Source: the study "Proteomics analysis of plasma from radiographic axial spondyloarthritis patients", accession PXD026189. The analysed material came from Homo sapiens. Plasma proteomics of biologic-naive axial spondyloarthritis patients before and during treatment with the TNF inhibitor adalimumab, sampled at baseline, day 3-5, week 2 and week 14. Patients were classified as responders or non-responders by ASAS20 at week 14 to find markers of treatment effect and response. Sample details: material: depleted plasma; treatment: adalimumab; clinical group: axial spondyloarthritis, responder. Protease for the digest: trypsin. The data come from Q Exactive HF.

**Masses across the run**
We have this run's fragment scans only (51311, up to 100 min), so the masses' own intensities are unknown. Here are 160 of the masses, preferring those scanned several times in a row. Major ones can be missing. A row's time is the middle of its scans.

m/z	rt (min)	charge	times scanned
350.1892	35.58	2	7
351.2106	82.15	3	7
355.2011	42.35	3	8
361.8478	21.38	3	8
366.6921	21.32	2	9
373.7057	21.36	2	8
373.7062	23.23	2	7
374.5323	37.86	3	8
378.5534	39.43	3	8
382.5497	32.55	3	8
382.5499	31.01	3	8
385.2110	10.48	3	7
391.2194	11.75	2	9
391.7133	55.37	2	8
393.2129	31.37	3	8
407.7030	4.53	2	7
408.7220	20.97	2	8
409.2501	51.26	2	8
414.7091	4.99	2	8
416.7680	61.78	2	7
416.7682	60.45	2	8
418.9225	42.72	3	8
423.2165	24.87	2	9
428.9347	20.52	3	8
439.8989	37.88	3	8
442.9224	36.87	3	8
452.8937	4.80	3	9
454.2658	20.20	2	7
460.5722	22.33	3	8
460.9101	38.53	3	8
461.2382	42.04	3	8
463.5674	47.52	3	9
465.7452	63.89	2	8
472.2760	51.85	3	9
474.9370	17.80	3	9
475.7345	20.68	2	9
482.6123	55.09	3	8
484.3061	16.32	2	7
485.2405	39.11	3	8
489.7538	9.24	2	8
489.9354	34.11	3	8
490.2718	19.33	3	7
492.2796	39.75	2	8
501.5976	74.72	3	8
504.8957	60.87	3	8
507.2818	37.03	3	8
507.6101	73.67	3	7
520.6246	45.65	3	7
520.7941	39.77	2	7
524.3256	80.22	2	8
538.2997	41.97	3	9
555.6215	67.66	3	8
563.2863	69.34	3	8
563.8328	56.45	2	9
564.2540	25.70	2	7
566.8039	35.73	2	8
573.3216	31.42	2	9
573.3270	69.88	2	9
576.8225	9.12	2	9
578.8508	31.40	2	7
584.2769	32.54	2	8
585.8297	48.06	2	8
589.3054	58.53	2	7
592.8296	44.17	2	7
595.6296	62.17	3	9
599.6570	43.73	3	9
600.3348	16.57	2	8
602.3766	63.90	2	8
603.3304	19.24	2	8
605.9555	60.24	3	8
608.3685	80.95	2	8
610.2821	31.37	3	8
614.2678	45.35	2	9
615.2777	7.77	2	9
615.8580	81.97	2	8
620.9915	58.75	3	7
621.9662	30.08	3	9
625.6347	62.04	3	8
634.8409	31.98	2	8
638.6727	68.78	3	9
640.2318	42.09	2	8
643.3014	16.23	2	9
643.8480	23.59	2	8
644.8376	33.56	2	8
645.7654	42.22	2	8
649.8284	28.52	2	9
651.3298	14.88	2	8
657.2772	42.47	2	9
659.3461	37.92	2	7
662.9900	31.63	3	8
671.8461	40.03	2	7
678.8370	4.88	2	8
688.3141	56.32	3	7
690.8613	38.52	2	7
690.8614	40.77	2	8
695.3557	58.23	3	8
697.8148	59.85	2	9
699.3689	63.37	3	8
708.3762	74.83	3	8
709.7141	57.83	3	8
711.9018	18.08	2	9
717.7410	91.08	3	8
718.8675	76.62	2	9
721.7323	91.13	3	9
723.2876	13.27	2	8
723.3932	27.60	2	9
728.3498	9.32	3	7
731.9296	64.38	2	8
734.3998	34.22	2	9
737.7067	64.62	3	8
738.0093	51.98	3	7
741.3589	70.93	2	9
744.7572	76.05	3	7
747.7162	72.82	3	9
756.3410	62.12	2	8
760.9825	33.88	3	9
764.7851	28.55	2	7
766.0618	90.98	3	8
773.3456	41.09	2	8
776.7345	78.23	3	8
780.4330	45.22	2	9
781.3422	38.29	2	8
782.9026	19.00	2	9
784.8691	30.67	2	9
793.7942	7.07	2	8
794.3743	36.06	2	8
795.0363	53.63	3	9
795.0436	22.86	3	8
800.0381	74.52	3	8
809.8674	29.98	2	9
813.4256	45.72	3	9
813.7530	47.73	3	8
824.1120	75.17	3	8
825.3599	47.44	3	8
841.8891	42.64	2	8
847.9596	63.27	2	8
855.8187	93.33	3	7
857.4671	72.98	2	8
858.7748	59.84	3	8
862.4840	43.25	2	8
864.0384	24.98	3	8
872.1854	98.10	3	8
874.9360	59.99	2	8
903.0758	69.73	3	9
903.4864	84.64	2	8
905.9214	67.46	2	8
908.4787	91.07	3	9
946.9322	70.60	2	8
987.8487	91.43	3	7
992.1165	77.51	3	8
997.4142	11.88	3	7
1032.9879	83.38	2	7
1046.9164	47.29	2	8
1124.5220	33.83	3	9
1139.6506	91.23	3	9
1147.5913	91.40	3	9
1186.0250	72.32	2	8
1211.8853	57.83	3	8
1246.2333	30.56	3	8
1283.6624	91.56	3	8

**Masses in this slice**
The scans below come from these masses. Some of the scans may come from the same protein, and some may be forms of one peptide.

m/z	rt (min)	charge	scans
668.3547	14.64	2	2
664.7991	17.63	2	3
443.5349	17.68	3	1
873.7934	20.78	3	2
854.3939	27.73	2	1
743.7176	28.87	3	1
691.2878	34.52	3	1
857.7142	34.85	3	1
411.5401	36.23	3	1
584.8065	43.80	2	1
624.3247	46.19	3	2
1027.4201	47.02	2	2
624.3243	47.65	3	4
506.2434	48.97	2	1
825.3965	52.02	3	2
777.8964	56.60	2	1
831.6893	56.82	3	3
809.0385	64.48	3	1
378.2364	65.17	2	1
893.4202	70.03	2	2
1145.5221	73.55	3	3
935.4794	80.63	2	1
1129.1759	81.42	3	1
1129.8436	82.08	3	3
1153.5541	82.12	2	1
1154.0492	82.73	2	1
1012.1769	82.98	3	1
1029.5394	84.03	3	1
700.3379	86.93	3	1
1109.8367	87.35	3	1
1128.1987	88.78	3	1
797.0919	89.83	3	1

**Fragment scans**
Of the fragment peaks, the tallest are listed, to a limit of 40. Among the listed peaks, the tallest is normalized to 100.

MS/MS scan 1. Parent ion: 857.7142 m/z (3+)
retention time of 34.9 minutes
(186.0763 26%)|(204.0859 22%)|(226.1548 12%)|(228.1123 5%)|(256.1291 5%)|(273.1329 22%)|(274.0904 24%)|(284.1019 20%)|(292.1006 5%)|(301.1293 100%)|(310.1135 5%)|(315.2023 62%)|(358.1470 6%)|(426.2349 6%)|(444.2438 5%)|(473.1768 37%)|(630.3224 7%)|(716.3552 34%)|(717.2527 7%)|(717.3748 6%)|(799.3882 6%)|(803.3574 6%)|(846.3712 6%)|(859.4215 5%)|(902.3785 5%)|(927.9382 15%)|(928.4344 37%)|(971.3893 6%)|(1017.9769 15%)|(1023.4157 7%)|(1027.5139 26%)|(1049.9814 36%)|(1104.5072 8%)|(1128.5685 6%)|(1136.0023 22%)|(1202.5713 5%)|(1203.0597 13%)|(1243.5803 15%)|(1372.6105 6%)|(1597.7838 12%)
Fragment matches: y3 +PAK = 315.2023, y4 +E = 444.2438, y5 +W = 630.3224, y9 = 1027.5139, y10 +T = 1128.5685, y11 +D = 1243.5803, y14 +PKE = 1597.7838, y14++ = 799.3882, y16++ +PC(cam) = 927.9382, y18++ +PM(ox) = 1049.9814, y20++ +GD = 1136.0023, y21+++ +H = 803.3574, b2 +YH = 301.1293, b3 +G = 358.1470, b4 +D = 473.1768, b6 +PM(ox) = 717.2527, y4-H2O = 426.2349, y18-CH4SO++ = 1017.9769, a2 = 273.1329, int(PK) = 226.1548, int(HGD) = 310.1135
Hits: {"YHGDPM(ox)PC(cam)PKEDTPNSVWEPAK": "confident, 99%"}
Source protein: Complement C1s subcomponent (C1S, P09871)

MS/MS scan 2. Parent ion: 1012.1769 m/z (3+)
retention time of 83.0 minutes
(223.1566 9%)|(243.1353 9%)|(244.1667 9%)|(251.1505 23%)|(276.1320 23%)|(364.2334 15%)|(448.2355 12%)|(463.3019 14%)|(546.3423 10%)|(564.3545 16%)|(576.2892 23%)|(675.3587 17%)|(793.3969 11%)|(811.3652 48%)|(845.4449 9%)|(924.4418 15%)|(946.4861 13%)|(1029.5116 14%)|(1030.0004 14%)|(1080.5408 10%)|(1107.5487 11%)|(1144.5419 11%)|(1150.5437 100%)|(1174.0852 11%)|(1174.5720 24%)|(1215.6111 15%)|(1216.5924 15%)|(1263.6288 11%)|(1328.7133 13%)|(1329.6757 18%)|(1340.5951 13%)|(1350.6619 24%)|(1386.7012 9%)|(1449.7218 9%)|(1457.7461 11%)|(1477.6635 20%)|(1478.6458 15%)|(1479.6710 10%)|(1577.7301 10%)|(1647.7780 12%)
Fragment matches: y7 = 811.3652, y8 +L = 924.4418, y10 +PE = 1150.5437, y11 +L = 1263.6288, y12 +S = 1350.6619, y13 +V = 1449.7218, b2 +FQ = 276.1320, b10 = 1216.5924, b11 +L = 1329.6757, b12 +Q = 1457.7461, b13++ +Q = 793.3969, int(EL) = 243.1353
Hits: {"FQVDN(deam)NN(deam)RLLLQQVSLPELPGEYSMK": "doubtful, 20%", "FQVDNN(deam)N(deam)RLLLQQVSLPELPGEYSMK": "doubtful, 20%", "FQVDN(deam)N(deam)NRLLLQQVSLPELPGEYSMK": "doubtful, 15%", "FQVDNNN(deam)RLLLQ(deam)QVSLPELPGEYSMK": "doubtful, 10%"}
Too few site-determining ions to place the modification firmly.
Source protein: Alpha-2-macroglobulin (A2M, P01023), if the peptide is right

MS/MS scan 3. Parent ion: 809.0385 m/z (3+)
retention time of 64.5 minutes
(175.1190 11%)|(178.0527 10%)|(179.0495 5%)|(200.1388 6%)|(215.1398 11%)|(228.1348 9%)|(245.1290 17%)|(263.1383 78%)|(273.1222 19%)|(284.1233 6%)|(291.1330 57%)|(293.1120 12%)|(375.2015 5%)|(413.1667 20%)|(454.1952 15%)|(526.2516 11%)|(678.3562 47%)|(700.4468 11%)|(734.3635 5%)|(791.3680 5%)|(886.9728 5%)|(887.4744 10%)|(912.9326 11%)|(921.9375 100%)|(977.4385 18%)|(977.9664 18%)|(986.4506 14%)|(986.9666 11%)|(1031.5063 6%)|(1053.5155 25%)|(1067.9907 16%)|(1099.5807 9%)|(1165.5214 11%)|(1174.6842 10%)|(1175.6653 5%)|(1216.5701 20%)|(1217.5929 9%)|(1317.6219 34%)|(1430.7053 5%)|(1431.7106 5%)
Fragment matches: y1 +R = 175.1190, y15++ = 912.9326, y16++ +E = 977.4385, y13-NH3++ = 791.3680
Hits: {"ENPEEEPLPNAYDKSLDC(cam)FR picked at isotope +2": "tentative, 55%"}
Source protein: Dynein axonemal heavy chain 5 (DNAH5, Q8TE73), if the peptide is right

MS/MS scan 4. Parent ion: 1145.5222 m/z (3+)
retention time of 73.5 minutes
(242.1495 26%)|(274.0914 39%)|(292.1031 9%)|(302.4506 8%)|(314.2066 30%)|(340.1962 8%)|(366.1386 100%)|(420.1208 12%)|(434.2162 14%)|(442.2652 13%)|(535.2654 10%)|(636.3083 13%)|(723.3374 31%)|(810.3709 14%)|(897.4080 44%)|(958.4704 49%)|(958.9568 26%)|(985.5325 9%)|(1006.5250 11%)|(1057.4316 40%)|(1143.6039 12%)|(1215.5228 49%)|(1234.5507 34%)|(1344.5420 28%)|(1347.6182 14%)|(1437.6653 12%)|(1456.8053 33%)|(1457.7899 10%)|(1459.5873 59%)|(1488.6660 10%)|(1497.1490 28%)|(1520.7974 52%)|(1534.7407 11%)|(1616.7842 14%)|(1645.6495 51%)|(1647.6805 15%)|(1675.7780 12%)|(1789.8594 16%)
Fragment matches: y3 +C(cam)VR = 434.2162, y4 +T = 535.2654, y5 +T = 636.3083, y6 +S = 723.3374, y7 +S = 810.3709, y8 +S = 897.4080, y9 +C(cam) = 1057.4316, y11 +AS = 1215.5228, y12 +Q(deam) = 1344.5420, y13 +D = 1459.5873, y14 +W = 1645.6495, b3 +SLL = 314.2066, b4 +Q = 442.2652, b9 = 985.5325, b11 +GT = 1143.6039, b16 = 1675.7780, b25-NH3++ = 1347.6182, int(LQ) = 242.1495, int(PNK) = 340.1962
Hits: {"SLLQPNKFGGTIC(cam)SGDIWDQ(deam)ASC(cam)SSSTTC(cam)VR picked at isotope +1": "fairly confident, 85%"}
Source protein: Complement component C8 alpha chain (C8A, P07357)

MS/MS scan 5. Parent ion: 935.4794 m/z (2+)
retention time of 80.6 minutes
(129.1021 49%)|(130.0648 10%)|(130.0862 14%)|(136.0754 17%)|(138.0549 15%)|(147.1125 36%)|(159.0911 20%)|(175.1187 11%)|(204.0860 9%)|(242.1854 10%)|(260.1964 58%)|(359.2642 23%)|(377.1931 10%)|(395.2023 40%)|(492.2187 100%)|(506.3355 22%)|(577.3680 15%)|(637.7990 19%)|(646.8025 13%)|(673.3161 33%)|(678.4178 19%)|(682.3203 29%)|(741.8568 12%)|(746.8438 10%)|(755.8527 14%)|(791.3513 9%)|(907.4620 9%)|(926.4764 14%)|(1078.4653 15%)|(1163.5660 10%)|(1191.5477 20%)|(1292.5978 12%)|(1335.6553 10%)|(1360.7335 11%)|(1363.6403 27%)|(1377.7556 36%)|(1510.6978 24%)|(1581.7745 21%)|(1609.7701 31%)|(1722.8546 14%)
Fragment matches: y1 +K = 147.1125, y2 +L = 260.1964, y3 +V = 359.2642, y4 +F = 506.3355, y5 +A = 577.3680, y6 +T = 678.4178, y12 = 1377.7556, b3 +YGR = 377.1931, b4 +N(deam) = 492.2187, b9 = 1078.4653, b10 +L = 1191.5477, b11 +T = 1292.5978, b11++ = 646.8025, b12 +A = 1363.6403, b12++ = 682.3203, b13 +F = 1510.6978, b13++ = 755.8527, b14 +V = 1609.7701, b15 +L = 1722.8546, y1-H2O = 129.1021, y1-NH3 = 130.0862, y2-H2O = 242.1854, y12-NH3 = 1360.7335, b11-H2O++ = 637.7990, b12-H2O++ = 673.3161, b13-H2O++ = 746.8438, a14 = 1581.7745, p-NH3++ = 926.4764, imm. Y = 136.0754, imm. W = 159.0911
Hits: {"YGRN(deam)QGNTWLTAFVLK picked at isotope +1": "fairly confident, 90%"}
Source protein: Alpha-2-macroglobulin (A2M, P01023) (or a close relative)

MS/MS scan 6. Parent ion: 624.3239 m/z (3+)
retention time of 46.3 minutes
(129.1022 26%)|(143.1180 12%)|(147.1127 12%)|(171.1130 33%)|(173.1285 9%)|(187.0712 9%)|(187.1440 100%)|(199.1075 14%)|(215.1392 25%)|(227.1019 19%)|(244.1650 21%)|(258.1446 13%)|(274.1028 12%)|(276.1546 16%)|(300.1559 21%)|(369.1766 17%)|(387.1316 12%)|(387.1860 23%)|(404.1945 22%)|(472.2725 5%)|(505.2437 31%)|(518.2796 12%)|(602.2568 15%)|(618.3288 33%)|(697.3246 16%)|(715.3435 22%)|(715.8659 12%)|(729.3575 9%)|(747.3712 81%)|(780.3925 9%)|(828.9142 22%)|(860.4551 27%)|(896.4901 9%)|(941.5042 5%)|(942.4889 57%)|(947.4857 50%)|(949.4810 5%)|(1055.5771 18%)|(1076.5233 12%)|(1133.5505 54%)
Fragment matches: y1 +K = 147.1127, y2 +E = 276.1546, y4 +LQ(deam) = 518.2796, y8 = 942.4889, y9 +L = 1055.5771, y12++ +C(cam)SK = 715.8659, y13++ +E = 780.3925, y14++ +P = 828.9142, b2 +TL = 215.1392, y1-H2O = 129.1022, y2-H2O = 258.1446, y3-H2O = 387.1860, a2 = 187.1440, p-H2O+++ = 618.3288, int(PEC(cam)) = 387.1316, int(PEC(cam)SK) = 602.2568, int(PEC(cam)SKL) = 715.3435
Hits: {"TLPEC(cam)SKLPNNVLQ(deam)EK": "fairly confident, 90%"}
Source protein: Afamin (AFM, P43652)

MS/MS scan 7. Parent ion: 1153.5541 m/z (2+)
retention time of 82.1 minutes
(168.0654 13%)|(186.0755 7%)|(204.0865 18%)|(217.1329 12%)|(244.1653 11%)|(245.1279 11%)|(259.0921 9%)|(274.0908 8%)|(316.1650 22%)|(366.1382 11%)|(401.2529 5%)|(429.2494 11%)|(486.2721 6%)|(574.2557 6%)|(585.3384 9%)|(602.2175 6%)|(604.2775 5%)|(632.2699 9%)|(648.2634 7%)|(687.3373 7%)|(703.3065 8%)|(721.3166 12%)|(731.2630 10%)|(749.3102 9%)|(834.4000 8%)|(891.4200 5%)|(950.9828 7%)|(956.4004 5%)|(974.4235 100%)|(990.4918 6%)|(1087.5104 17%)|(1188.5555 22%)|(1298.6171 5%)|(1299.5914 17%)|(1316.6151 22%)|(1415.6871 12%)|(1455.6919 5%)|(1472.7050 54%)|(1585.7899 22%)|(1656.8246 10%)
Fragment matches: y2 +PK = 244.1653, y5 +C(cam)DE = 648.2634, y6 +T = 749.3102, y8 +PQ = 974.4235, y9 +L = 1087.5104, y10 +T = 1188.5555, y11 +Q = 1316.6151, y12 +V = 1415.6871, y13 +G = 1472.7050, y14 +L = 1585.7899, y15 +A = 1656.8246, y17++ +PF = 950.9828, b2 +EE = 259.0921, b6 = 721.3166, b7 +L = 834.4000, b8 +G = 891.4200, b9 +V = 990.4918, y11-NH3 = 1299.5914, y13-NH3 = 1455.6919, b5-H2O = 632.2699, b6-H2O = 703.3065, int(FP-CO) = 217.1329, int(FP) = 245.1279, int(PFA) = 316.1650, int(PFAL) = 429.2494, int(PFALG) = 486.2721, int(PFALGV) = 585.3384, int(PQTC(cam)DE) = 731.2630
Hits: {"EEFPFALGVQTLPQTC(cam)DEPK": "confident, 99%"}
Source protein: Alpha-2-macroglobulin (A2M, P01023)

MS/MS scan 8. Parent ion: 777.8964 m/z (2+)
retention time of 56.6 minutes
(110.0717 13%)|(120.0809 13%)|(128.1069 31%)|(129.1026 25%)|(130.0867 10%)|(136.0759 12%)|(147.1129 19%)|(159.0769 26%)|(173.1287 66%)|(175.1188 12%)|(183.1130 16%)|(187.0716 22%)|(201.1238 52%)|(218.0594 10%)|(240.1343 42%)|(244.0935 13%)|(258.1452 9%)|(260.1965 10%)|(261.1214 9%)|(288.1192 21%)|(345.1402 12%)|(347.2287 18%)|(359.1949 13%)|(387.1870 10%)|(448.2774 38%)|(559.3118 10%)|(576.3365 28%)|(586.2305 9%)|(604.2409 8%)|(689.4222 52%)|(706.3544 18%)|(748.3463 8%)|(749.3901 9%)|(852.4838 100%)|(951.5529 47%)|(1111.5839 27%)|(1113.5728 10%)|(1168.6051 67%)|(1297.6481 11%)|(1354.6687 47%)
Fragment matches: y1 +K = 147.1129, y2 +L = 260.1965, y3 +S = 347.2287, y4 +T = 448.2774, y5 +Q = 576.3365, y6 +L = 689.4222, y7 +Y = 852.4838, y8 +V = 951.5529, y9 +C(cam) = 1111.5839, y10 +G = 1168.6051, y11 +E = 1297.6481, y12 +G = 1354.6687, b2 +VT = 201.1238, b3 +G = 258.1452, b4 +E = 387.1870, b6 +GC(cam) = 604.2409, y1-H2O = 129.1026, y1-NH3 = 130.0867, y5-NH3 = 559.3118, b2-H2O = 183.1130, b3-H2O = 240.1343, b6-H2O = 586.2305, a2 = 173.1287, a4 = 359.1949, int(TG) = 159.0769, int(GE) = 187.0716, int(GC(cam)) = 218.0594, int(GEG) = 244.0935, int(TGE) = 288.1192, int(TGEG) = 345.1402, imm. Y = 136.0759
Hits: {"VTGEGC(cam)VYLQTSLK": "confident, 99%"}
Source protein: Alpha-2-macroglobulin (A2M, P01023)

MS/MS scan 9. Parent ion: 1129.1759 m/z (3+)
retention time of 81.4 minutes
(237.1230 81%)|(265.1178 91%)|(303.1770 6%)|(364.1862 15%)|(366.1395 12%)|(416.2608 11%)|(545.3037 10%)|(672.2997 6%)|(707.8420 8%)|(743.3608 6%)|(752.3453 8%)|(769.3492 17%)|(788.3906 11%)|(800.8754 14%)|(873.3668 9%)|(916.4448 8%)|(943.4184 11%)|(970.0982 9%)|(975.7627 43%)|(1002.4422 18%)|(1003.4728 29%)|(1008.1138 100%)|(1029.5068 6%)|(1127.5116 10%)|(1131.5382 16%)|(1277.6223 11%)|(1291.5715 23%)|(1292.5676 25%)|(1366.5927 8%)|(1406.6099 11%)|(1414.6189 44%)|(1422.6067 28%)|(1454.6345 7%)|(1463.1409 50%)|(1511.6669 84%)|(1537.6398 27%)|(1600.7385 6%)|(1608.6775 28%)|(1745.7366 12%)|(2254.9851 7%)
Fragment matches: y2 +QR = 303.1770, y3 +L = 416.2608, y4 +E = 545.3037, y6 +NE = 788.3906, y7 +Q = 916.4448, y8 +S = 1003.4728, y9 +Q = 1131.5382, y10 +C(cam) = 1291.5715, y11 +M = 1422.6067, y12 +D = 1537.6398, y13 +A = 1608.6775, y14 +H = 1745.7366, y14++ = 873.3668, y18++ = 1127.5116, y21++ +SQD = 1292.5676, y23++ +PF = 1414.6189, y24++ +P = 1463.1409, y25++ +P = 1511.6669, y25+++ = 1008.1138, b2 +TY = 265.1178, b3 +V = 364.1862, b19 = 2254.9851, y24-NH3++ = 1454.6345, a2 = 237.1230, int(PPFSQD) = 672.2997
Hits: {"TYVPPPFSQDLFTFHADMC(cam)QSQNEELQR": "confident, 99%"}
Source protein: Afamin (AFM, P43652)

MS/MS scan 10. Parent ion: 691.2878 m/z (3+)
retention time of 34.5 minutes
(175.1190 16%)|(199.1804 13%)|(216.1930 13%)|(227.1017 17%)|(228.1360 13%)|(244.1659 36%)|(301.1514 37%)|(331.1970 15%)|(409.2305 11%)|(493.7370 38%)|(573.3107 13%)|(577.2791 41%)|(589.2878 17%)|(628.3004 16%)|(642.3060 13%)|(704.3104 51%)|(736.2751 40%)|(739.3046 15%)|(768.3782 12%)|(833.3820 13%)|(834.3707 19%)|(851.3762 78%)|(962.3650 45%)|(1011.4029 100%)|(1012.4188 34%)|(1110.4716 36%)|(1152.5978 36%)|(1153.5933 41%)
Fragment matches: y2 +PK = 244.1659, y3 +S = 331.1970, y5 +EE = 589.2878, y6 +N(deam) = 704.3104, y7 +F = 851.3762, y8 +C(cam) = 1011.4029, y9 +V = 1110.4716, b6 = 736.2751, b8 +PE = 962.3650, y7-H2O = 833.3820, int(PE) = 227.1017
Hits: {"C(cam)C(cam)KAESPEVC(cam)FN(deam)EESPK": "confident, 98%"}
Source protein: Afamin (AFM, P43652)

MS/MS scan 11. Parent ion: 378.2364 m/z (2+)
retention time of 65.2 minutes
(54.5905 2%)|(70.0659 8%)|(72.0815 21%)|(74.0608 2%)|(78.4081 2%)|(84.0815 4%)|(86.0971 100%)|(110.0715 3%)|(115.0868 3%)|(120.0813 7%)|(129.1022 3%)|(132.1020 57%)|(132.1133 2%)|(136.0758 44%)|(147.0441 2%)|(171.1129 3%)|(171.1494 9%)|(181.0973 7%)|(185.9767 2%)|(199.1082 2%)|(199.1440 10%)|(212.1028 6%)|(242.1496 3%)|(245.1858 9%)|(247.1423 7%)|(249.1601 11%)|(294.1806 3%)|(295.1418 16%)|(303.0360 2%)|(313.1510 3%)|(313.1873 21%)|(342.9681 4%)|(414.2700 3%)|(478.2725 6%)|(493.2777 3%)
Fragment matches: y1 +L = 132.1020, y2 +L = 245.1858, b2 +VV = 199.1440, b3 +N = 313.1873, b5-H2O = 493.2777, a2 = 171.1494, int(PT-CO) = 171.1129, int(PT-H2O) = 181.0973, int(PT) = 199.1082, int(NP) = 212.1028, int(NPT-H2O) = 295.1418, int(NPT) = 313.1510, imm. P = 70.0659, imm. V = 72.0815, imm. T = 74.0608, imm. L/I = 86.0971
Hits: {"VVNPTLL": "fairly confident, 90%"}
Source protein: Protein Z-dependent protease inhibitor (SERPINA10, Q9UK55)

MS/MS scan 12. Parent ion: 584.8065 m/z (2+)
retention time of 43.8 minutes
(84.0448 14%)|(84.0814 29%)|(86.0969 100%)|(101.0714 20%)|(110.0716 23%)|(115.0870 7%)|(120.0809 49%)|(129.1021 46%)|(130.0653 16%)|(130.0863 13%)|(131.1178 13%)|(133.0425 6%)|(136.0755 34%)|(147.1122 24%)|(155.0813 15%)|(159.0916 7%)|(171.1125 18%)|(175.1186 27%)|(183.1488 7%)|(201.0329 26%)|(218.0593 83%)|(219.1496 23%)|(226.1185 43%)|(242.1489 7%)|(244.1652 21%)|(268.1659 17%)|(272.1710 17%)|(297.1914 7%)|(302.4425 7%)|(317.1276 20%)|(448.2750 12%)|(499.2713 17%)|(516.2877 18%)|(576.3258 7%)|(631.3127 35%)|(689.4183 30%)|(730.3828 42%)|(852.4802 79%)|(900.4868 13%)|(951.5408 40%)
Against scan 8, this peptide measures about 386.18 Da lighter. Recurring here: that scan's y1, y4, y5, y6, y7 and y8. Moved by the same mass: scan 8's b6 to 218.0593 (b2 here).
Fragment matches: y1 +K = 147.1122, y4 +TSL = 448.2750, y5 +Q = 576.3258, y6 +L = 689.4183, y7 +Y = 852.4802, y8 +V = 951.5408, b2 +GC(cam) = 218.0593, b3 +V = 317.1276, y1-H2O = 129.1021, y1-NH3 = 130.0863, int(LQ) = 242.1489, imm. Q-NH3 = 84.0448, imm. K-NH3 = 84.0814, imm. L/I = 86.0969, imm. Q = 101.0714, imm. C(cam) = 133.0425, imm. Y = 136.0755
Hits: {"GC(cam)VYLQTSLK": "confident, 99%"}
Source protein: Alpha-2-macroglobulin (A2M, P01023)

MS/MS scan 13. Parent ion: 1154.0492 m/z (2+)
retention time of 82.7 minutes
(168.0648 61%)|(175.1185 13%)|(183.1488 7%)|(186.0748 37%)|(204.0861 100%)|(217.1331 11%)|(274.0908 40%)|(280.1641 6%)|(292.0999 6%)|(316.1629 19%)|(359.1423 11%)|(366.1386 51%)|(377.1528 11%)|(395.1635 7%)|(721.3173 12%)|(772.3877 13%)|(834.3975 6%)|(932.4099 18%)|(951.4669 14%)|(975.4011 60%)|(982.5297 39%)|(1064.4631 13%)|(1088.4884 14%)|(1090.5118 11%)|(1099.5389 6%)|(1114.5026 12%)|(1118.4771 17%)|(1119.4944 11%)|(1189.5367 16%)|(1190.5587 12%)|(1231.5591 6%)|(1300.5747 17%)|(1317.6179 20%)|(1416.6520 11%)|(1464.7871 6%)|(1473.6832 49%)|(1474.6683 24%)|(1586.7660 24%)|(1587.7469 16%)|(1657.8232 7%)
Relative to scan 7, the neutral mass is about 0.99 Da heavier. The peaks in common include that scan's b6 and b7. Moved by the same mass: scan 7's y8 to 975.4011, y9 to 1088.4884, y10 to 1189.5367, y12 to 1416.6520, y13 to 1473.6832.
Fragment matches: y8 = 975.4011, y9 +L = 1088.4884, y10 +T = 1189.5367, y12 +VQ = 1416.6520, y13 +G = 1473.6832, y14 +L = 1586.7660, y17++ +PFA = 951.4669, b6 = 721.3173, b7 +L = 834.3975, y11-NH3 = 1300.5747, int(PFA) = 316.1629
Hits: {"EEFPFALGVQTLPQ(deam)TC(cam)DEPK": "leaning, 80%"}
Source protein: Alpha-2-macroglobulin (A2M, P01023), if the peptide is right

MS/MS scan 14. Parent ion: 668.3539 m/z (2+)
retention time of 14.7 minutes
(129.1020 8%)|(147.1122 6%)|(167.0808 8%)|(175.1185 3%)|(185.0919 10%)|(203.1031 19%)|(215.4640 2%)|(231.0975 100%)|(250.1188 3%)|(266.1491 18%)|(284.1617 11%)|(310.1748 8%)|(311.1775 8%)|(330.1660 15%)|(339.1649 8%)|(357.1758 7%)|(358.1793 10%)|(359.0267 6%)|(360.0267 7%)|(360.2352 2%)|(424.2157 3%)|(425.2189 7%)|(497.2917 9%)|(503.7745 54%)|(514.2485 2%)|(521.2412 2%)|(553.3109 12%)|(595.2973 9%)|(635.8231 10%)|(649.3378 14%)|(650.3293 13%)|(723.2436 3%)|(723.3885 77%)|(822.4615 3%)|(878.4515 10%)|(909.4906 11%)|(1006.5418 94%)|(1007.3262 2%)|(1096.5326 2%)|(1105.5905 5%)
Fragment matches: y1 +K = 147.1122, y3 +GR = 360.2352, y4 +H = 497.2917, y6 +PE = 723.3885, y7 +V = 822.4615, y8 +S = 909.4906, y9 +P = 1006.5418, y9++ = 503.7745, y10++ +V = 553.3109, b2 +TE = 231.0975, b3 +V = 330.1660, b5 +PS = 514.2485, b11++ = 595.2973, y1-H2O = 129.1020, a2 = 203.1031, int(PS-H2O) = 167.0808, int(PS) = 185.0919, int(VPS-H2O) = 266.1491, int(VPS) = 284.1617
Hits: {"TEVPSVPEHGRK": "confident, 99%"}
Source protein: Alpha-2-macroglobulin (A2M, P01023)

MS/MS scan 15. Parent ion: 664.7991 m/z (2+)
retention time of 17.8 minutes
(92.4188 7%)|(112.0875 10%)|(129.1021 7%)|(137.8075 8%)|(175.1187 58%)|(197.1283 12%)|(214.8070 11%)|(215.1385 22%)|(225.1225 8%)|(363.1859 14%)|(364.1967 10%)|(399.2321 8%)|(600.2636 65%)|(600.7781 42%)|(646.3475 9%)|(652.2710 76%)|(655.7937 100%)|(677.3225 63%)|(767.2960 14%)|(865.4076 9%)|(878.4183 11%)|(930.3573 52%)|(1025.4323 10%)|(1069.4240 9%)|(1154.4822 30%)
Fragment matches: y1 +R = 175.1187, y5 = 652.2710, y6 +D = 767.2960, y7 +Y = 930.3573, b3 +ELR = 399.2321, b5 +YD = 677.3225, b7 +ST = 865.4076, b8 +C(cam) = 1025.4323, b9 +E = 1154.4822, y8-NH3 = 1069.4240, b2-H2O = 225.1225, a2 = 215.1385, p-H2O++ = 655.7937, imm. R-NH3 = 112.0875
Hits: {"ELRYDSTC(cam)ER": "confident, 99%"}
Source protein: Complement component C8 alpha chain (C8A, P07357)

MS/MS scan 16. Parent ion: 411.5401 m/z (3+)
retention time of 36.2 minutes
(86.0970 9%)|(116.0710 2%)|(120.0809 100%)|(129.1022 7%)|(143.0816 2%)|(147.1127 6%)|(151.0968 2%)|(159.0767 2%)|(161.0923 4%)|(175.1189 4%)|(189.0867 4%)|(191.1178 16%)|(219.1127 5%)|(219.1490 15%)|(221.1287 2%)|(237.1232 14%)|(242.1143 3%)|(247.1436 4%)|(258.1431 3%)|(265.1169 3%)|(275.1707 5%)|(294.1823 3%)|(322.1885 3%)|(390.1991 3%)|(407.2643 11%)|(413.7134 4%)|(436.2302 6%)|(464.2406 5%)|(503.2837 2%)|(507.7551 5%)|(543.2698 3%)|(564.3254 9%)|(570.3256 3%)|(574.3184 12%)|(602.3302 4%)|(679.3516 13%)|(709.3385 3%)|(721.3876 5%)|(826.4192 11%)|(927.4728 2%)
Fragment matches: y1 +R = 175.1189, y2 +F = 322.1885, y3 +N = 436.2302, y4 +K = 564.3254, y5 +D = 679.3516, y6 +F = 826.4192, y6++ = 413.7134, y7 +T = 927.4728, y7++ = 464.2406, y8++ +S = 507.7551, y9++ +A = 543.2698, b2 +FA = 219.1127, a2 = 191.1178, int(AS) = 159.0767, int(ST-CO) = 161.0923, int(ST) = 189.0867, imm. F = 120.0809
Hits: {"FASTFDKNFR": "confident, 99%"}
Source protein: Protein Z-dependent protease inhibitor (SERPINA10, Q9UK55)
Likely interfering peptide: VFALDQK/2 at m/z 410.73, with y1 = 147.1127, b2 = 247.1436, y2 = 275.1707, y3 = 390.1991, y4 = 503.2837, y5 = 574.3184, y6 = 721.3876

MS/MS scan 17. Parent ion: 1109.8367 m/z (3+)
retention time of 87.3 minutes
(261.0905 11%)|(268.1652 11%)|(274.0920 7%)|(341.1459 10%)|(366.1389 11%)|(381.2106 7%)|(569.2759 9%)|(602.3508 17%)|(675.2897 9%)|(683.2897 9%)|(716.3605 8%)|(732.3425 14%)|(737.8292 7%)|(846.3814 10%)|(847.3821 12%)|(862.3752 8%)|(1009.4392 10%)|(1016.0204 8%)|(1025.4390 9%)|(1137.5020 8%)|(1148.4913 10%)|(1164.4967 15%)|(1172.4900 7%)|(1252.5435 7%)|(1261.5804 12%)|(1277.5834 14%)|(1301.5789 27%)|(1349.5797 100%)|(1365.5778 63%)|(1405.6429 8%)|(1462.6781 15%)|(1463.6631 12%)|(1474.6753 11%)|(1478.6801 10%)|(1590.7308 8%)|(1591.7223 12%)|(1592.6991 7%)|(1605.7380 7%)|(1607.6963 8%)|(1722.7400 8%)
Fragment matches: y3 +YAK = 381.2106, y5 +GM = 569.2759, y6 +Y = 732.3425, y7 +N = 846.3814, y8 +Y = 1009.4392, y9 +Q = 1137.5020, y10 +D = 1252.5435, y11 +P = 1349.5797, y11++ = 675.2897, y12 +L = 1462.6781, y13 +E = 1591.7223, y14 +M = 1722.7400, b7 = 847.3821, b10 +EGM = 1164.4967, b11 +L = 1277.5834, b12 +Q = 1405.6429, b14 +SL = 1605.7380, b3-H2O = 341.1459, b13-H2O = 1474.6753, b13-H2O++ = 737.8292, int(ME) = 261.0905
Hits: {"KDDIM(ox)LDEGMLQSLMELPDQYNYGMYAK": "leaning, 75%", "KDDIMLDEGM(ox)LQSLMELPDQYNYGMYAK": "doubtful, 25%"}
Too few site-determining ions to place the modification firmly.
Source protein: Complement component C8 alpha chain (C8A, P07357)

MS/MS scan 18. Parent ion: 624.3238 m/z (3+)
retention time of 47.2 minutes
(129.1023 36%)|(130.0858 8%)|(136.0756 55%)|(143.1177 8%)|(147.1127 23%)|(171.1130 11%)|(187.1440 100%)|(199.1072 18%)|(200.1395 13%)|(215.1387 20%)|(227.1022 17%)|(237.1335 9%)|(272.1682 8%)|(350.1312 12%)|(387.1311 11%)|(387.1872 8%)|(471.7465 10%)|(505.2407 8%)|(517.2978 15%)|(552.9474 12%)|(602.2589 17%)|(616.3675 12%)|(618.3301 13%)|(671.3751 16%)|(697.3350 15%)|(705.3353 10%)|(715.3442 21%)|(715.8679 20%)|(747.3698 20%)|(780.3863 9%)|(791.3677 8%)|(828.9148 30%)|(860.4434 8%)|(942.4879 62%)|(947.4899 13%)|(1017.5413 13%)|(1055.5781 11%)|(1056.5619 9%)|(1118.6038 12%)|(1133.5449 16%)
The same precursor as scan 6. A modification may sit on another residue here, which would move the fragments between the two sites. Shared peaks include scan 6's b2, y1, y8, y9, y12++, y13++ and y14++.
Fragment matches: y1 +K = 147.1127, y4 +LQE = 517.2978, y5 +V = 616.3675, y8 +PNN(deam) = 942.4879, y8++ = 471.7465, y9 +L = 1055.5781, y12++ +C(cam)SK = 715.8679, y13++ +E = 780.3863, y14++ +P = 828.9148, y14+++ = 552.9474, b2 +TL = 215.1387, y1-H2O = 129.1023, y1-NH3 = 130.0858, y3-NH3 = 387.1872, a2 = 187.1440, int(PE-CO) = 199.1072, int(PE) = 227.1022, int(PEC(cam)) = 387.1311, int(PEC(cam)SK) = 602.2589, int(PEC(cam)SKL) = 715.3442
Hits: {"TLPEC(cam)SKLPNN(deam)VLQEK": "tentative, 55%", "TLPEC(cam)SKLPN(deam)NVLQEK": "tentative, 45%"}
Too few site-determining ions to place the modification firmly.
Source protein: Afamin (AFM, P43652)

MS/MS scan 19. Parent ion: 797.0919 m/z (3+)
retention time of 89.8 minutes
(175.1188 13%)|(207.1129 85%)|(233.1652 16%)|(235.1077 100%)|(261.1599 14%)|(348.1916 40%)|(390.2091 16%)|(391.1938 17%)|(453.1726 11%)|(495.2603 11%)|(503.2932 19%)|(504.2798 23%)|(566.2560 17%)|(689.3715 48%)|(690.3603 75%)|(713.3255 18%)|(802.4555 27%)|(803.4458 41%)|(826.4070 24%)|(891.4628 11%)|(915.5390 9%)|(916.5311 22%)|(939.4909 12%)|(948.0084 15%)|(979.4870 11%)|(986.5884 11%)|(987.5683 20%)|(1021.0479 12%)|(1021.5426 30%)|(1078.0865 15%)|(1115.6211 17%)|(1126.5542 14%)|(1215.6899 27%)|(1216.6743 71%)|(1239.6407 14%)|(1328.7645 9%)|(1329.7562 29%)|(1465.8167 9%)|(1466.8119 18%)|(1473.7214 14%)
Fragment matches: y1 +R = 175.1188, y3 +SQ(deam) = 391.1938, y4 +L = 504.2798, y5 +W = 690.3603, y6 +I = 803.4458, y7 +L = 916.5311, y8 +A = 987.5683, y9 +Q = 1115.6211, y10 +T = 1216.6743, y11 +I = 1329.7562, y12 +H = 1466.8119, y15++ +DEA = 891.4628, y16++ +I = 948.0084, y17++ +F = 1021.5426, y18++ +I = 1078.0865, b2 +AY = 235.1077, b3 +I = 348.1916, b4 +F = 495.2603, b13 = 1473.7214, y16-NH3++ = 939.4909, a2 = 207.1129, int(IF-CO) = 233.1652, int(IF) = 261.1599, int(DEAH) = 453.1726
Hits: {"AYIFIDEAHITQALIWLSQ(deam)R": "fairly confident, 95%"}
Source protein: Alpha-2-macroglobulin (A2M, P01023)

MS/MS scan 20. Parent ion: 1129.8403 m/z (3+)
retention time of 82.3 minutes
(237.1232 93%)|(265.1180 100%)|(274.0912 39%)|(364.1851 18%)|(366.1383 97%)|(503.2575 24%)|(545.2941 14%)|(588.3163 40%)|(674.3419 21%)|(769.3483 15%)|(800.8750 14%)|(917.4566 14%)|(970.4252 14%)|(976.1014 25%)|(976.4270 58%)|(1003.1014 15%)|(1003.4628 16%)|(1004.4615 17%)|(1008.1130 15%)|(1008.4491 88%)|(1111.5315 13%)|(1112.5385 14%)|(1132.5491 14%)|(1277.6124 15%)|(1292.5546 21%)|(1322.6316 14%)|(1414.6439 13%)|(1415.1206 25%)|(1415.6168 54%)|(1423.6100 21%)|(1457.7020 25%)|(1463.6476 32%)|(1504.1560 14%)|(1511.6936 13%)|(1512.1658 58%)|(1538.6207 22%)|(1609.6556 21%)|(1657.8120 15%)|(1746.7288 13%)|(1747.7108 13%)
Fragment matches: y4 = 545.2941, y5 +E = 674.3419, y8 +SQ(deam)N = 1004.4615, y10 +C(cam)Q = 1292.5546, y11 +M = 1423.6100, y12 +D = 1538.6207, y13 +A = 1609.6556, y14 +H = 1746.7288, y23++ = 1415.1206, y24++ +P = 1463.6476, y25++ +P = 1512.1658, y25+++ = 1008.4491, b2 +TY = 265.1180, b3 +V = 364.1851, b10 = 1132.5491, a2 = 237.1232, y23++ M+1 = 1415.6168
Hits: {"TYVPPPFSQDLFTFHADMC(cam)QSQ(deam)NEELQR picked at isotope +1": "fairly confident, 90%"}
Source protein: Afamin (AFM, P43652)

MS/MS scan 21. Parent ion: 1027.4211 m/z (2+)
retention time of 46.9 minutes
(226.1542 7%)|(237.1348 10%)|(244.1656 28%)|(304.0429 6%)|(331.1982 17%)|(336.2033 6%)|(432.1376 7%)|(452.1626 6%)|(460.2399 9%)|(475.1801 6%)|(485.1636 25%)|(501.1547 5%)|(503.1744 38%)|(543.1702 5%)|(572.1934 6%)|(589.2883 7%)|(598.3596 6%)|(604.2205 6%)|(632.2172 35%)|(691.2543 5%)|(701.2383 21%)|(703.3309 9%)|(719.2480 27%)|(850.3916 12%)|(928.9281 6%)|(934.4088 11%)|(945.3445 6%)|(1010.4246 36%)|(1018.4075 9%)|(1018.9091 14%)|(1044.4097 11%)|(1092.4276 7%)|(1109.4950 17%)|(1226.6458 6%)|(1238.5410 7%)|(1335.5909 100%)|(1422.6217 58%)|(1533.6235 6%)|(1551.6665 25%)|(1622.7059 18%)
Relative to scan 10, this peptide measures about 18.01 Da lighter. Shared peaks include that scan's y2, y3 and y5.
Fragment matches: y2 +PK = 244.1656, y3 +S = 331.1982, y4 +E = 460.2399, y5 +E = 589.2883, y6 +N = 703.3309, y7 +F = 850.3916, y8 +C(cam) = 1010.4246, y9 +V = 1109.4950, y10 +E = 1238.5410, y11 +P = 1335.5909, y12 +S = 1422.6217, y13 +E = 1551.6665, y14 +A = 1622.7059, b2 +C(pyrocam)C(cam) = 304.0429, b3 +K = 432.1376, b4 +A = 503.1744, b5 +E = 632.2172, b6 +S = 719.2480, b8 +PE = 945.3445, b9 +V = 1044.4097, y2-H2O = 226.1542, b4-H2O = 485.1636, b6-H2O = 701.2383, a4 = 475.1801, a5 = 604.2205, a6 = 691.2543, p-H2O++ = 1018.4075, p-NH3++ = 1018.9091
Hits: {"C(pyrocam)C(cam)KAESPEVC(cam)FNEESPK": "fairly confident, 90%"}
Source protein: Afamin (AFM, P43652)

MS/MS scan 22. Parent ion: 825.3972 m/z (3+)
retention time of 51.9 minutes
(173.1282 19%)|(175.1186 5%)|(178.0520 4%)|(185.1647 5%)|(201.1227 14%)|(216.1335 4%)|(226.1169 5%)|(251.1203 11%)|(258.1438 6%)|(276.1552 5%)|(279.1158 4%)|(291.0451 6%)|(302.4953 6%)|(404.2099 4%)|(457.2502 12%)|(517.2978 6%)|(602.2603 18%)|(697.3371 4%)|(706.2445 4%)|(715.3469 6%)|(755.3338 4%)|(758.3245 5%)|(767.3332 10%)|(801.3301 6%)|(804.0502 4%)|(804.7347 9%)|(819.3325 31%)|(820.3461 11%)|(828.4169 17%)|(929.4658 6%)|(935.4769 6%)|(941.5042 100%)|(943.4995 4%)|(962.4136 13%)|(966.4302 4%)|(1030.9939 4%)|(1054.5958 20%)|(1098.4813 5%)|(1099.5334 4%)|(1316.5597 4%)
Fragment matches: y2 +EK = 276.1552, y3 +Q = 404.2099, y4 +L = 517.2978, y8 = 941.5042, y9 +L = 1054.5958, y14++ = 828.4169, y16++ +TL = 935.4769, b2 +C(pyrocam)M(ox) = 291.0451, b6 = 706.2445, b7 +L = 819.3325, b13++ = 767.3332, y2-H2O = 258.1438, b7-CH4SO = 755.3338, b7-H2O = 801.3301, b13-H2O++ = 758.3245, int(SK) = 216.1335, int(PEC(cam)SK) = 602.2603
Hits: {"C(pyrocam)M(ox)ADKTLPEC(cam)SKLPNNVLQEK": "tentative, 40%"}
Source protein: Afamin (AFM, P43652), if the peptide is right

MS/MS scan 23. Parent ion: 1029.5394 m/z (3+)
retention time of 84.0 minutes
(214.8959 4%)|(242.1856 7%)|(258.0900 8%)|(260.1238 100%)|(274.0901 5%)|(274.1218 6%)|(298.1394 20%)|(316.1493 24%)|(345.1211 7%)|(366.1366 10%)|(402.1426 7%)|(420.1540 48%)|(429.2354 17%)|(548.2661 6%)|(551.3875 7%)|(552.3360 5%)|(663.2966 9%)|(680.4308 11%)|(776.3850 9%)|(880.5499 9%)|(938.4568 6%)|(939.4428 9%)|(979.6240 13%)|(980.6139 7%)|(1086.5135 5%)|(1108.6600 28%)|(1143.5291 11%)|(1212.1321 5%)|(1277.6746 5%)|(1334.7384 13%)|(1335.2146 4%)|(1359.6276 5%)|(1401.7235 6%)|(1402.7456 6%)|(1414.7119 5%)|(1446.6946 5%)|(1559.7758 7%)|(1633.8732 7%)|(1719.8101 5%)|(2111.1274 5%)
Fragment matches: y3 +PSG = 260.1238, y4 +C(cam) = 420.1540, b3 +DTV = 316.1493, b4 +I = 429.2354, b8 = 880.5499, b9 +V = 979.6240, b10 +E = 1108.6600, b12 +PE = 1334.7384, b23++ = 1277.6746, y4-H2O = 402.1426, b3-H2O = 298.1394, b22-H2O++ = 1212.1321, int(IK) = 242.1856, int(C(cam)P) = 258.0900, int(LC(cam)) = 274.1218, int(C(cam)PS) = 345.1211, int(PLLVE) = 552.3360
Hits: {"DTVIKPLLVEPEGLEKETTFNSLLC(cam)PSG": "fairly confident, 90%"}
Source protein: Alpha-2-macroglobulin (A2M, P01023)

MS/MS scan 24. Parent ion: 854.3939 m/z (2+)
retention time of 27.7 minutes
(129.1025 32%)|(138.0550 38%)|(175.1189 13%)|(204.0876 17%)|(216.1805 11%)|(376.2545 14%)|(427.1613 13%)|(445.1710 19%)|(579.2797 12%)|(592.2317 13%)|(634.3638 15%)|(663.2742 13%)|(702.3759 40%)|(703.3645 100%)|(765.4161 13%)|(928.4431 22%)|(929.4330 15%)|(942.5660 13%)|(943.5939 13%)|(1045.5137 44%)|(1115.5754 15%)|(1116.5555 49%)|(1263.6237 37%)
Fragment matches: y3 +KTK = 376.2545, y6 +PN(deam)D = 703.3645, y9 +VQD = 1045.5137, y10 +A = 1116.5555, y11 +F = 1263.6237, b6 = 445.1710, b7 +F = 592.2317, b8 +A = 663.2742, y1-H2O = 129.1025, y8-H2O = 928.4431, y8-NH3 = 929.4330, b6-H2O = 427.1613
Hits: {"GDSGGAFAVQDPN(deam)DKTK": "leaning, 65%", "GDSGGAFAVQ(deam)DPNDKTK": "doubtful, 15%"}
Too few site-determining ions to place the modification firmly.
Source protein: Complement C1s subcomponent (C1S, P09871)

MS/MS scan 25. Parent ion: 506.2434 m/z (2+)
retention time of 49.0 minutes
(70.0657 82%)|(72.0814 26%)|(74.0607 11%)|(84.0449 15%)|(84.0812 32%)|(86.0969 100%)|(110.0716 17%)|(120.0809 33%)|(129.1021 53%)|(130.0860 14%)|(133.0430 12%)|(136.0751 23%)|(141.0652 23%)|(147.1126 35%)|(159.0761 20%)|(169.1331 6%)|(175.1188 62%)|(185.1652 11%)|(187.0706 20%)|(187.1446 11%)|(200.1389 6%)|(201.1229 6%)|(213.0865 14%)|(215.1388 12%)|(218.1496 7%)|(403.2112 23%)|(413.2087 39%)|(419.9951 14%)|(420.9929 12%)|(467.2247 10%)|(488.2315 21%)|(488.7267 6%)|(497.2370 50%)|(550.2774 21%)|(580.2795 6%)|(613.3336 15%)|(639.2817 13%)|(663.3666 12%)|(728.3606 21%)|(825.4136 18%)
Fragment matches: y1 +K = 147.1126, y2 +A = 218.1496, y5 +TFF = 613.3336, y6 +D = 728.3606, y7 +P = 825.4136, y7++ = 413.2087, b2 +AD = 187.0706, y1-H2O = 129.1021, y1-NH3 = 130.0860, y2-H2O = 200.1389, y2-NH3 = 201.1229, a2 = 159.0761, p-H2O++ = 497.2370, int(TFFA) = 467.2247, imm. P = 70.0657, imm. T = 74.0607, imm. K-NH3 = 84.0812, imm. F = 120.0809
Hits: {"ADPDTFFAK": "confident, 99%"}
Source protein: Afamin (AFM, P43652)

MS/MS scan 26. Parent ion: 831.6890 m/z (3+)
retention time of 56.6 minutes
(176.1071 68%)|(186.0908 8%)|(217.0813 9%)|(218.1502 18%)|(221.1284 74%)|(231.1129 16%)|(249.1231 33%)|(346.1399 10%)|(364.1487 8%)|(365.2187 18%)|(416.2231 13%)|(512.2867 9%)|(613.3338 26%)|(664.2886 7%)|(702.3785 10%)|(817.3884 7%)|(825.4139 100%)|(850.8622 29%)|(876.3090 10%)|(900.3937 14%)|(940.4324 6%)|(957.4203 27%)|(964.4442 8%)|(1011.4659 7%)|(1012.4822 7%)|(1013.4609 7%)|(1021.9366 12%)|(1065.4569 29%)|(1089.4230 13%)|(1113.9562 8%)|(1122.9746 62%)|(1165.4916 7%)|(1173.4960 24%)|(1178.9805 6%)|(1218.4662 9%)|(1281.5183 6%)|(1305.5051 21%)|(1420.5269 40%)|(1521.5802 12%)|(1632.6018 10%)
Compared with scan 25, the neutral mass is about 1481.57 Da heavier. The peaks in common include that scan's y2, y5 and y7.
Fragment matches: y2 +AK = 218.1502, y3 +F = 365.2187, y4 +F = 512.2867, y5 +T = 613.3338, y7 +PD = 825.4139, y8 +D = 940.4324, y9 +A = 1011.4659, y14++ = 850.8622, y15++ +V = 900.3937, y16++ +N = 957.4203, y17++ +E = 1021.9366, y18++ +S = 1065.4569, y19++ +D = 1122.9746, y20++ +T = 1173.4960, b2 +FT = 249.1231, b3 +D = 364.1487, y19-H2O++ = 1113.9562, b2-H2O = 231.1129, b3-H2O = 346.1399, a2 = 221.1284, int(TD) = 217.0813
Hits: {"FTDSENVC(cam)Q(deam)ERDADPDTFFAK": "fairly confident, 90%"}
Source protein: Afamin (AFM, P43652)

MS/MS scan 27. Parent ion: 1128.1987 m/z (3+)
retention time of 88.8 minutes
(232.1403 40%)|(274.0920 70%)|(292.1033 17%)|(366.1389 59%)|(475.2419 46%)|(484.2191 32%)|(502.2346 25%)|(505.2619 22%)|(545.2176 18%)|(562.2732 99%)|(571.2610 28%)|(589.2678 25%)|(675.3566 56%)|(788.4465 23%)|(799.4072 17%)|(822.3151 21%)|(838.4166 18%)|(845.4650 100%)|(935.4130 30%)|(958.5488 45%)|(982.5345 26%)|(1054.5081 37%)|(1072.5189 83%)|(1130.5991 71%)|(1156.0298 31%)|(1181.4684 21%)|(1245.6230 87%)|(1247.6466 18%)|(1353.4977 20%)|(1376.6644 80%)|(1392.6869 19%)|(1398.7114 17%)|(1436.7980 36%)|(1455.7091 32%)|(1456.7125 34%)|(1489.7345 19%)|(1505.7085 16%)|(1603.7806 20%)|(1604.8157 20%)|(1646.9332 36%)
Fragment matches: y2 +GR = 232.1403, y4 +GW = 475.2419, y5 +S = 562.2732, y6 +I = 675.3566, y7 +L = 788.4465, y8 +G = 845.4650, y9 +L = 958.5488, y11 +GD = 1130.5991, y12 +D = 1245.6230, y13 +M = 1376.6644, y14 +L = 1489.7345, y15 +N = 1603.7806, y22++ = 1156.0298, b5 = 502.2346, b6 +S = 589.2678, b8 +PI = 799.4072, b10 +C(cam)L = 1072.5189, b5-H2O = 484.2191, b6-H2O = 571.2610, b10-H2O = 1054.5081, int(PGTSSD) = 545.2176
Hits: {"M(ox)GPTVSPIC(cam)LPGTSSDYNLMDGDLGLISGWGR": "confident, 99%"}
Source protein: Complement C1s subcomponent (C1S, P09871)

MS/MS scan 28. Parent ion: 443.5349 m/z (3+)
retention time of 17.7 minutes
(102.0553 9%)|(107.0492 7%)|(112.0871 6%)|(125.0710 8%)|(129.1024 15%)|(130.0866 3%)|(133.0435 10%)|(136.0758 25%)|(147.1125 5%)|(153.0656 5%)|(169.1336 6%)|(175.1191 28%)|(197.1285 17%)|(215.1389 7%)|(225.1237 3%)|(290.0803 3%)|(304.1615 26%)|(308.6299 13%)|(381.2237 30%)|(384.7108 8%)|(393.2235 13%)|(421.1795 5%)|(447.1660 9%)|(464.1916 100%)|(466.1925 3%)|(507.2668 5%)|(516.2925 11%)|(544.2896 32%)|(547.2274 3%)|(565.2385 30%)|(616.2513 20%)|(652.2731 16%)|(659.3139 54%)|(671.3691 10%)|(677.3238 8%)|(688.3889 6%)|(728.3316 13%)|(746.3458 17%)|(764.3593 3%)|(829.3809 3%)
The same neutral mass as scan 15, at another charge and at about the same time. The peaks in common include scan 15's b5, y1 and y5.
Fragment matches: y1 +R = 175.1191, y2 +E = 304.1615, y3 +C(cam) = 464.1916, y4 +T = 565.2385, y5 +S = 652.2731, b5 = 677.3238, b6 +S = 764.3593, y3-NH3 = 447.1660, y4-H2O = 547.2274, b2-H2O = 225.1237, b3-H2O = 381.2237, b4-H2O = 544.2896, b5-H2O = 659.3139, b6-H2O = 746.3458, a1 = 102.0553, a2 = 215.1389, int(C(cam)E) = 290.0803, imm. R-NH3 = 112.0871, imm. C(cam) = 133.0435, imm. Y = 136.0758
Hits: {"ELRYDSTC(cam)ER": "confident, 99%"}
Source protein: Complement component C8 alpha chain (C8A, P07357)

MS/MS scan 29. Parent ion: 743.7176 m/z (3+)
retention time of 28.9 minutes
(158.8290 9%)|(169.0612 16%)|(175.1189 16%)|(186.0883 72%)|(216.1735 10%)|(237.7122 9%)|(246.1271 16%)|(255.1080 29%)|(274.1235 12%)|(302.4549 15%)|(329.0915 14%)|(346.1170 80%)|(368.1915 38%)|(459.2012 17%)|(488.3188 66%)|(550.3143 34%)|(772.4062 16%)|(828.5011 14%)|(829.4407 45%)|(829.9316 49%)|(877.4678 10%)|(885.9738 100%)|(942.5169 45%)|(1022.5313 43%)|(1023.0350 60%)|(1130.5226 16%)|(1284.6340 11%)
Fragment matches: y1 +R = 175.1189, y4 +LSL = 488.3188, y9++ = 550.3143, y13++ = 772.4062, y14++ +N = 829.4407, y15++ +I = 885.9738, y16++ +I = 942.5169, y17++ +C(cam) = 1022.5313, b2 +GQ = 186.0883, b3 +C(cam) = 346.1170, b4 +I = 459.2012, b10 = 1130.5226, y15-NH3++ = 877.4678, b2-NH3 = 169.0612, b3-NH3 = 329.0915, int(C(cam)I-CO) = 246.1271, int(C(cam)I) = 274.1235, y17++ M+1 = 1023.0350
Hits: {"GQC(cam)IINSNKDDRPKDLSLR": "confident, 99%"}
Source protein: Afamin (AFM, P43652)

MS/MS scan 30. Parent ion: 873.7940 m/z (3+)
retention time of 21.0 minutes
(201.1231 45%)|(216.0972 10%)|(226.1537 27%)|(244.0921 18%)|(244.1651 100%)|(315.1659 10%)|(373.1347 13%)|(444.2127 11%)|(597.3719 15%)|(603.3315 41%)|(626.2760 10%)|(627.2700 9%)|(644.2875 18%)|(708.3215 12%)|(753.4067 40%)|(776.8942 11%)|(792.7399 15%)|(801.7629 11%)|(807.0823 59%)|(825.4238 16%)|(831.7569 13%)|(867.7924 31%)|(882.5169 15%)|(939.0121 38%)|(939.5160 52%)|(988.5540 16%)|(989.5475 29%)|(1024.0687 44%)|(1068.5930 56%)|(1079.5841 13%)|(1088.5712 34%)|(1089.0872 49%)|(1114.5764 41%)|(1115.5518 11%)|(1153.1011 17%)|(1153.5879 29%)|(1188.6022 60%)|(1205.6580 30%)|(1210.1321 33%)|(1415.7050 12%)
Fragment matches: y2 +PK = 244.1651, y5 +PQK = 597.3719, y7 +ER = 882.5169, y8 +W = 1068.5930, y9 +H = 1205.6580, y9++ = 603.3315, y12++ +NSV = 753.4067, y15++ +KKD = 939.0121, y16++ +V = 988.5540, y17++ +A = 1024.0687, y18++ +E = 1088.5712, y19++ +E = 1153.1011, y20++ +N = 1210.1321, b2 +SL = 201.1231, b3 +N = 315.1659, b4 +E = 444.2127, b6 +EA = 644.2875, b10 = 1114.5764, b20++ = 1188.6022, y2-H2O = 226.1537, y18-H2O++ = 1079.5841, b6-H2O = 626.2760, b6-NH3 = 627.2700, b19-H2O++ = 1115.5518, p-H2O+++ = 867.7924, int(NE-CO) = 216.0972, int(NE) = 244.0921, int(NEE) = 373.1347, y15++ M+1 = 939.5160
Hits: {"SLNEEAVKKDNSVHWERPQKPK": "confident, 99%"}
Source protein: Alpha-2-macroglobulin (A2M, P01023)

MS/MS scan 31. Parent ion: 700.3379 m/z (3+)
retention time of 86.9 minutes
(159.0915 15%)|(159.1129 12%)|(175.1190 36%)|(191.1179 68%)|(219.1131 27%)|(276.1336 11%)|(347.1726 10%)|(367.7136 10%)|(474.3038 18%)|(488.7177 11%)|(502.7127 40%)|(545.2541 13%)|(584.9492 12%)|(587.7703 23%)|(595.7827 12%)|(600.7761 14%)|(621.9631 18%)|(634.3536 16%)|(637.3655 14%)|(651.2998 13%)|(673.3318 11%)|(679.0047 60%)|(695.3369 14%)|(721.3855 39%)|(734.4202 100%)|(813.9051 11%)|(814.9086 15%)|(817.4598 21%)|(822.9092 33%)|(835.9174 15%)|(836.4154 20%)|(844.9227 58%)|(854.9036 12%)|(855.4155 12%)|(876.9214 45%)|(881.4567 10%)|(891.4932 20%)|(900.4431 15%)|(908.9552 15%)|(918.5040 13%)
Fragment matches: y1 +R = 175.1190, y4 +SVI = 474.3038, y5 +Y = 637.3655, y6 +P = 734.4202, y6++ = 367.7136, y7 +M(ox) = 881.4567, y14++ = 876.9214, y14+++ = 584.9492, b2 +AF = 219.1131, b3 +Q = 347.1726, y7-CH4SO = 817.4598, y8-CH4SO = 918.5040, y14-CH4SO++ = 844.9227, a2 = 191.1179, p-CH4SO+++ = 679.0047
Hits: {"AFQPFFVELTM(ox)PYSVIR plus a calcium ion in place of two protons (+37.947 Da), site not determined": "tentative, 40%"}
Source protein: Alpha-2-macroglobulin (A2M, P01023) (or a close relative), if the peptide is right

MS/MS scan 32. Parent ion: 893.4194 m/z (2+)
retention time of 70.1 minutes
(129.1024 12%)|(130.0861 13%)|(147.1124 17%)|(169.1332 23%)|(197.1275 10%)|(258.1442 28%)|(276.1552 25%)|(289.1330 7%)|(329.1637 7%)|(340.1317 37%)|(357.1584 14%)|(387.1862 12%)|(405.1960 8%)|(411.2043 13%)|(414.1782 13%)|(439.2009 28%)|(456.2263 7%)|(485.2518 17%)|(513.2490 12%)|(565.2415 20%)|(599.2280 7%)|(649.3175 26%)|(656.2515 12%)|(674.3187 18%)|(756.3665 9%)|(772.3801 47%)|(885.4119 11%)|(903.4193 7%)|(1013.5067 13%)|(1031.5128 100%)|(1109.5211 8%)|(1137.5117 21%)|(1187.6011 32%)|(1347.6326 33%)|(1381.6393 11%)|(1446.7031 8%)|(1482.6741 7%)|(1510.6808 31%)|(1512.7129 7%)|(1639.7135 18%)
Fragment matches: y1 +K = 147.1124, y2 +E = 276.1552, y3 +E = 405.1960, y5 +PF = 649.3175, y8 +PRE = 1031.5128, y10 +GV = 1187.6011, y11 +C(cam) = 1347.6326, y11++ = 674.3187, y12 +V = 1446.7031, y13++ +P = 772.3801, b3 +C(pyrocam)VP = 340.1317, b4 +V = 439.2009, b5 +C(cam) = 599.2280, b6 +G = 656.2515, b10 = 1137.5117, b12 +PF = 1381.6393, b13 +E = 1510.6808, b14 +E = 1639.7135, y1-H2O = 129.1024, y1-NH3 = 130.0861, y2-H2O = 258.1442, y3-H2O = 387.1862, y8-H2O = 1013.5067, a4 = 411.2043, a10 = 1109.5211, a13 = 1482.6741, int(VP-CO) = 169.1332, int(VP) = 197.1275, int(PVC(cam)) = 357.1584, int(PVC(cam)G) = 414.1782, int(VPVC(cam)) = 456.2263, int(PVC(cam)GV) = 513.2490, int(PREPFE) = 756.3665
Hits: {"C(pyrocam)VPVC(cam)GVPREPFEEK": "leaning, 75%"}
Source protein: Complement C1s subcomponent (C1S, P09871), if the peptide is right

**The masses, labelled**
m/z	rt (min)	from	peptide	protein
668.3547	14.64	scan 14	TEVPSVPEHGRK	A2M
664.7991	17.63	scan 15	ELRYDSTC(cam)ER	C8A
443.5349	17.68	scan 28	ELRYDSTC(cam)ER	C8A
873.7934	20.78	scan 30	SLNEEAVKKDNSVHWERPQKPK	A2M
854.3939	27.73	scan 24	GDSGGAFAVQDPN(deam)DKTK (site uncertain)	C1S
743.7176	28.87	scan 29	GQC(cam)IINSNKDDRPKDLSLR	AFM
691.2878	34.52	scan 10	C(cam)C(cam)KAESPEVC(cam)FN(deam)EESPK	AFM
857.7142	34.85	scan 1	YHGDPM(ox)PC(cam)PKEDTPNSVWEPAK	C1S
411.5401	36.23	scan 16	FASTFDKNFR	SERPINA10
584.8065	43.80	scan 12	GC(cam)VYLQTSLK	A2M
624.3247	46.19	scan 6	TLPEC(cam)SKLPNNVLQ(deam)EK	AFM
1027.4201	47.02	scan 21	C(pyrocam)C(cam)KAESPEVC(cam)FNEESPK	AFM
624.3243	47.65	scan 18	TLPEC(cam)SKLPNN(deam)VLQEK (site uncertain)	AFM
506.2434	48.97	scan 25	ADPDTFFAK	AFM
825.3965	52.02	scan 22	C(pyrocam)M(ox)ADKTLPEC(cam)SKLPNNVLQEK (only a guess)	AFM, if the peptide is right
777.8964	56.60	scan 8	VTGEGC(cam)VYLQTSLK	A2M
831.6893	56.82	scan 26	FTDSENVC(cam)Q(deam)ERDADPDTFFAK	AFM
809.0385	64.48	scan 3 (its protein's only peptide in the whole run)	ENPEEEPLPNAYDKSLDC(cam)FR picked at isotope +2 (uncertain)	DNAH5, if the peptide is right (rests on one peptide)
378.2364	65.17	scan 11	VVNPTLL	SERPINA10
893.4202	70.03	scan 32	C(pyrocam)VPVC(cam)GVPREPFEEK (uncertain)	C1S, if the peptide is right
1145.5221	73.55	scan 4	SLLQPNKFGGTIC(cam)SGDIWDQ(deam)ASC(cam)SSSTTC(cam)VR picked at isotope +1	C8A
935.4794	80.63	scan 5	YGRN(deam)QGNTWLTAFVLK picked at isotope +1	A2M (or a close relative)
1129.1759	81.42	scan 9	TYVPPPFSQDLFTFHADMC(cam)QSQNEELQR	AFM
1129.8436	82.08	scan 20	TYVPPPFSQDLFTFHADMC(cam)QSQ(deam)NEELQR picked at isotope +1	AFM
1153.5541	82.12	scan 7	EEFPFALGVQTLPQTC(cam)DEPK	A2M
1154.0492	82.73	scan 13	EEFPFALGVQTLPQ(deam)TC(cam)DEPK (uncertain)	A2M, if the peptide is right
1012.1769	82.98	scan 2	FQVDN(deam)NN(deam)RLLLQQVSLPELPGEYSMK (only a guess)	A2M, if the peptide is right
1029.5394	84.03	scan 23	DTVIKPLLVEPEGLEKETTFNSLLC(cam)PSG	A2M
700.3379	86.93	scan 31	AFQPFFVELTM(ox)PYSVIR and a calcium ion in place of two protons (+37.947 Da), position not fixed by the fragments (only a guess)	A2M (or a close relative), if the peptide is right
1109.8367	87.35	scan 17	KDDIM(ox)LDEGMLQSLMELPDQYNYGMYAK (site uncertain)	C8A
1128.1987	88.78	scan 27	M(ox)GPTVSPIC(cam)LPGTSSDYNLMDGDLGLISGWGR	C1S
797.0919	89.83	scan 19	AYIFIDEAHITQALIWLSQ(deam)R	A2M

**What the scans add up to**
- Scans 1, 24 and 27: 3 peptides of Complement C1s subcomponent (C1S, P09871). These scans cover residues 287-308, 541-572 and 630-646 of its 688 residues. Scan 32 may belong here too.
- Scans 4, 15, 17 and 28: 3 peptides of Complement component C8 alpha chain (C8A, P07357). These scans cover residues 62-92, 187-196 and 305-332 of its 584 residues.
- Scans 5, 7, 8, 12, 14, 19, 23 and 30: 8 peptides of Alpha-2-macroglobulin (A2M, P01023). These scans cover residues 885-924, 1032-1047, 1054-1073, 1169-1190, 1316-1329 and 1337-1356 of its 1474 residues. 1 of the peptides could also come from a close relative. Scans 2, 13 and 31 may belong here too.
- Scans 6, 9, 10, 18, 20, 21, 25, 26 and 29: 6 peptides of Afamin (AFM, P43652). These scans cover residues 82-97, 311-329, 333-353, 518-545 and 580-596 of its 599 residues. Scan 22 may belong here too.
- Scans 11 and 16: 2 peptides of Protein Z-dependent protease inhibitor (SERPINA10, Q9UK55). These scans cover residues 275-284 and 438-444 of its 444 residues.